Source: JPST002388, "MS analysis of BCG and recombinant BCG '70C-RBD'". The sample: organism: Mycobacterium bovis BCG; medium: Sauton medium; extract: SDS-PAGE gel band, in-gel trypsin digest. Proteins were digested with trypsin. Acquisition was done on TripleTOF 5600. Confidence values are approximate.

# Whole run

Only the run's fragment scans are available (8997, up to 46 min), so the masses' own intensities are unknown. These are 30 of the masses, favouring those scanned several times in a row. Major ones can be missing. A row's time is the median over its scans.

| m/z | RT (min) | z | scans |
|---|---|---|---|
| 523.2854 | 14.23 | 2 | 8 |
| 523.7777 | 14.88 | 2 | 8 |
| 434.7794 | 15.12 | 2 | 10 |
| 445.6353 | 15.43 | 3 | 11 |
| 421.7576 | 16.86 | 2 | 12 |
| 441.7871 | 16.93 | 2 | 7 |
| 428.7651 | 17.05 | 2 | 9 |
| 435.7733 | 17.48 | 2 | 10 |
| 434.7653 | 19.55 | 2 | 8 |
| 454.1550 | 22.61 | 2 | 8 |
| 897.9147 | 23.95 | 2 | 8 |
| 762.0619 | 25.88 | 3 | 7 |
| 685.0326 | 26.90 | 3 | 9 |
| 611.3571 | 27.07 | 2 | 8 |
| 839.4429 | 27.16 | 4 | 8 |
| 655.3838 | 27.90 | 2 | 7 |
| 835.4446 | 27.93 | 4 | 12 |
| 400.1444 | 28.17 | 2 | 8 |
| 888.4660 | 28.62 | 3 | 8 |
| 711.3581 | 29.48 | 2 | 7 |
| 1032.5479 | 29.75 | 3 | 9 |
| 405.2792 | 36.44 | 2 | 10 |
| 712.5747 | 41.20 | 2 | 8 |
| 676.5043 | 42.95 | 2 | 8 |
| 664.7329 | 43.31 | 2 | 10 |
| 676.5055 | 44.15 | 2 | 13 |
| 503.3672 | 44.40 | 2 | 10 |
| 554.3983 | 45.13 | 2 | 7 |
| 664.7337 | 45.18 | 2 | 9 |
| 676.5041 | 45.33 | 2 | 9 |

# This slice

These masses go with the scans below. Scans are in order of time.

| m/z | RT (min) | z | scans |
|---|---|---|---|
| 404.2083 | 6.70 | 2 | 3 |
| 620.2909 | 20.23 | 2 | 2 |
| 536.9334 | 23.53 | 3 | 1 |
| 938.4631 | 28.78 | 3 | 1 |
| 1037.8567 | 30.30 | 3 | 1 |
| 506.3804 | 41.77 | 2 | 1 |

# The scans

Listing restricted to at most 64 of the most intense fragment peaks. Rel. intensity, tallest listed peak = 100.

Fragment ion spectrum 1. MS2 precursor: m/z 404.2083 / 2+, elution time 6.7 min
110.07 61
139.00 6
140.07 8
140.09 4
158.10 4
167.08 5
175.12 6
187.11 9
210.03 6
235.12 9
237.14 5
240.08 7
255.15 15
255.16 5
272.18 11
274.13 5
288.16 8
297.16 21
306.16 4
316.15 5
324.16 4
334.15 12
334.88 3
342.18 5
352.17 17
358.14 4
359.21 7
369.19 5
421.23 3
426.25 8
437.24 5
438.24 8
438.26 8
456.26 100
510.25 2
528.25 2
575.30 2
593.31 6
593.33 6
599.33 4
Peak annotations: y4 at 456.26, immonium H at 110.07, y5²⁺ at 297.16, b3 at 352.17, y2-NH3 at 255.15, b3-H2O at 334.15, y2 at 272.18, a2 at 187.11, int HP at 235.12, y4-H2O at 438.24, y5-H2O²⁺ at 288.16, y3 at 359.21, y5 at 593.31, y1 at 175.12, int VH at 237.14, y3-NH3 at 342.18, a3 at 324.16, y1-NH3 at 158.10, y5-H2O at 575.30
Assignment: DVHPSPR (0.98)

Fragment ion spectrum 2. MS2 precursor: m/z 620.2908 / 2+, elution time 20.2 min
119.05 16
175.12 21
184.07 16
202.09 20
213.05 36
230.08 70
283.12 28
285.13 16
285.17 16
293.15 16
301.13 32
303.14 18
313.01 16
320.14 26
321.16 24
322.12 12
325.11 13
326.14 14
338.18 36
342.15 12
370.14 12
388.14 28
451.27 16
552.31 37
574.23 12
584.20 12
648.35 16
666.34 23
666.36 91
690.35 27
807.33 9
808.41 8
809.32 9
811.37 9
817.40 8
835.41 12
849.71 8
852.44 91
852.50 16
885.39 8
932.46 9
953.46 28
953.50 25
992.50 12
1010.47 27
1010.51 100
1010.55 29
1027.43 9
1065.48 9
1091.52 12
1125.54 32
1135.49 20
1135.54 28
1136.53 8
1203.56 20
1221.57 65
Peak annotations: y8 at 1010.51, y5 at 666.36, y6 at 852.44, b2 at 230.08, y4 at 552.31, b2-NH3 at 213.05, y2 at 338.18, int WN at 301.13, y9 at 1125.54, b4 at 388.14, y7 at 953.50, y2-NH3 at 321.16, y1 at 175.12, a2 at 202.09, y5-H2O at 648.35, y3 at 451.27, b5 at 574.23, y6-NH3 at 835.41, b4-H2O at 370.14, y8-H2O at 992.50, b9 at 1065.48, b8-NH3 at 885.39
Assignment: NDGTWNTLYR (0.99)

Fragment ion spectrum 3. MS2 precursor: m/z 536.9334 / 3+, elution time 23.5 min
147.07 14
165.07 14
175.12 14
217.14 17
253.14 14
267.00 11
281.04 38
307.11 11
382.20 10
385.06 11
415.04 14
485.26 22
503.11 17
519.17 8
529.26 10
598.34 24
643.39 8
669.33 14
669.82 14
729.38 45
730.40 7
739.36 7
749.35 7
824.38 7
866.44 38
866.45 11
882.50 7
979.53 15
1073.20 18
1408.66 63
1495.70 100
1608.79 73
Peak annotations: y12 at 1495.70, p at 1608.79, y11 at 1408.66, y5 at 729.38, y6 at 866.44, y4 at 598.34, y7 at 979.53, y1 at 175.12, int HMIF at 529.26, y12-H2O²⁺ at 739.36
Assignment: ISADENLHMIFYR (0.99)

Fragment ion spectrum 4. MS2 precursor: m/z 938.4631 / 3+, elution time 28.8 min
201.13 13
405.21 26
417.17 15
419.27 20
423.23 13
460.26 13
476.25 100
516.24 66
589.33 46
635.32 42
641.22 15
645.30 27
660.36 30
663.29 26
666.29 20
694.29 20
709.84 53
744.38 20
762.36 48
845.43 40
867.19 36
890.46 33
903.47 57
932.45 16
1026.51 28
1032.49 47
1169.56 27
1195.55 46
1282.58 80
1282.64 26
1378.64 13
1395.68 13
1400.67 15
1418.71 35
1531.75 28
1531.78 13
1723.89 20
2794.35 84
Peak annotations: y4 at 476.25, y11 at 1282.58, b5 at 516.24, b7 at 762.36, y9 at 1032.49, y5 at 589.33, y10 at 1195.55, b14 at 1418.71, y16²⁺ at 890.46, y6 at 660.36, y19²⁺ at 1026.51, b15 at 1531.75, b6-H2O at 645.30, y3 at 405.21, b6 at 663.29, p-H2O³⁺ at 932.45, b4 at 417.17, b14-H2O at 1400.67, y12-NH3 at 1378.64, y12 at 1395.68
Assignment: EATDVFVQGSGDVLISYENEAIATER (0.90)

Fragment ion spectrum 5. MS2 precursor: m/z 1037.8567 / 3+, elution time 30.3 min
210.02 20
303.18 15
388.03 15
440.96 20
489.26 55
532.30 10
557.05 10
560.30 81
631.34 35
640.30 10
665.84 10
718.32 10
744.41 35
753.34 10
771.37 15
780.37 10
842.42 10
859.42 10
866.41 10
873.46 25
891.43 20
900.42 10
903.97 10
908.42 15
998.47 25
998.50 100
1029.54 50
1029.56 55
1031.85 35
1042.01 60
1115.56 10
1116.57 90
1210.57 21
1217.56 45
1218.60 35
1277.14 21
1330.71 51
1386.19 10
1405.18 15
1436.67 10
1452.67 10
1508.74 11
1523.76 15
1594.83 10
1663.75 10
Peak annotations: y17²⁺ at 998.50, b11 at 1116.57, b5 at 560.30, y18²⁺ at 1042.01, y3 at 489.26, b10 at 1029.54, p-H2O³⁺ at 1031.85, y5 at 631.34, y6 at 744.41, y7 at 873.46, y22-H2O²⁺ at 1210.57, y2 at 303.18, b7-NH3 at 771.37, y11²⁺ at 665.84, b8-NH3 at 842.42, b8 at 859.42
Assignment: IDIAFNNAGISPPEDNLIENTELAAWQR (0.90)

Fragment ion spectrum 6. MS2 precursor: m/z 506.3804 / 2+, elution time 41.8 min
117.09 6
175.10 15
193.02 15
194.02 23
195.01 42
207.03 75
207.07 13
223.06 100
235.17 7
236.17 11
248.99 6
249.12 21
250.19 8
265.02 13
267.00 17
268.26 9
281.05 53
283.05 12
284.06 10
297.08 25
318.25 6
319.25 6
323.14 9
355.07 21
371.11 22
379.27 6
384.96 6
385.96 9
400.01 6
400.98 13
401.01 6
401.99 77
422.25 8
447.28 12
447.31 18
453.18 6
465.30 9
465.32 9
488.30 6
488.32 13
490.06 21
Peak annotations: none made
Assignment: no reliable match

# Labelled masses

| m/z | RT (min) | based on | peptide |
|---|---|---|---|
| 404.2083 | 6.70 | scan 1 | DVHPSPR |
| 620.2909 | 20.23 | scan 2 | NDGTWNTLYR |
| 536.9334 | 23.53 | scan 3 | ISADENLHMIFYR |
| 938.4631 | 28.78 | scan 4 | EATDVFVQGSGDVLISYENEAIATER |
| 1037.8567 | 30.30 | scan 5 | IDIAFNNAGISPPEDNLIENTELAAWQR |
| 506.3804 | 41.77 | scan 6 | unlabelled |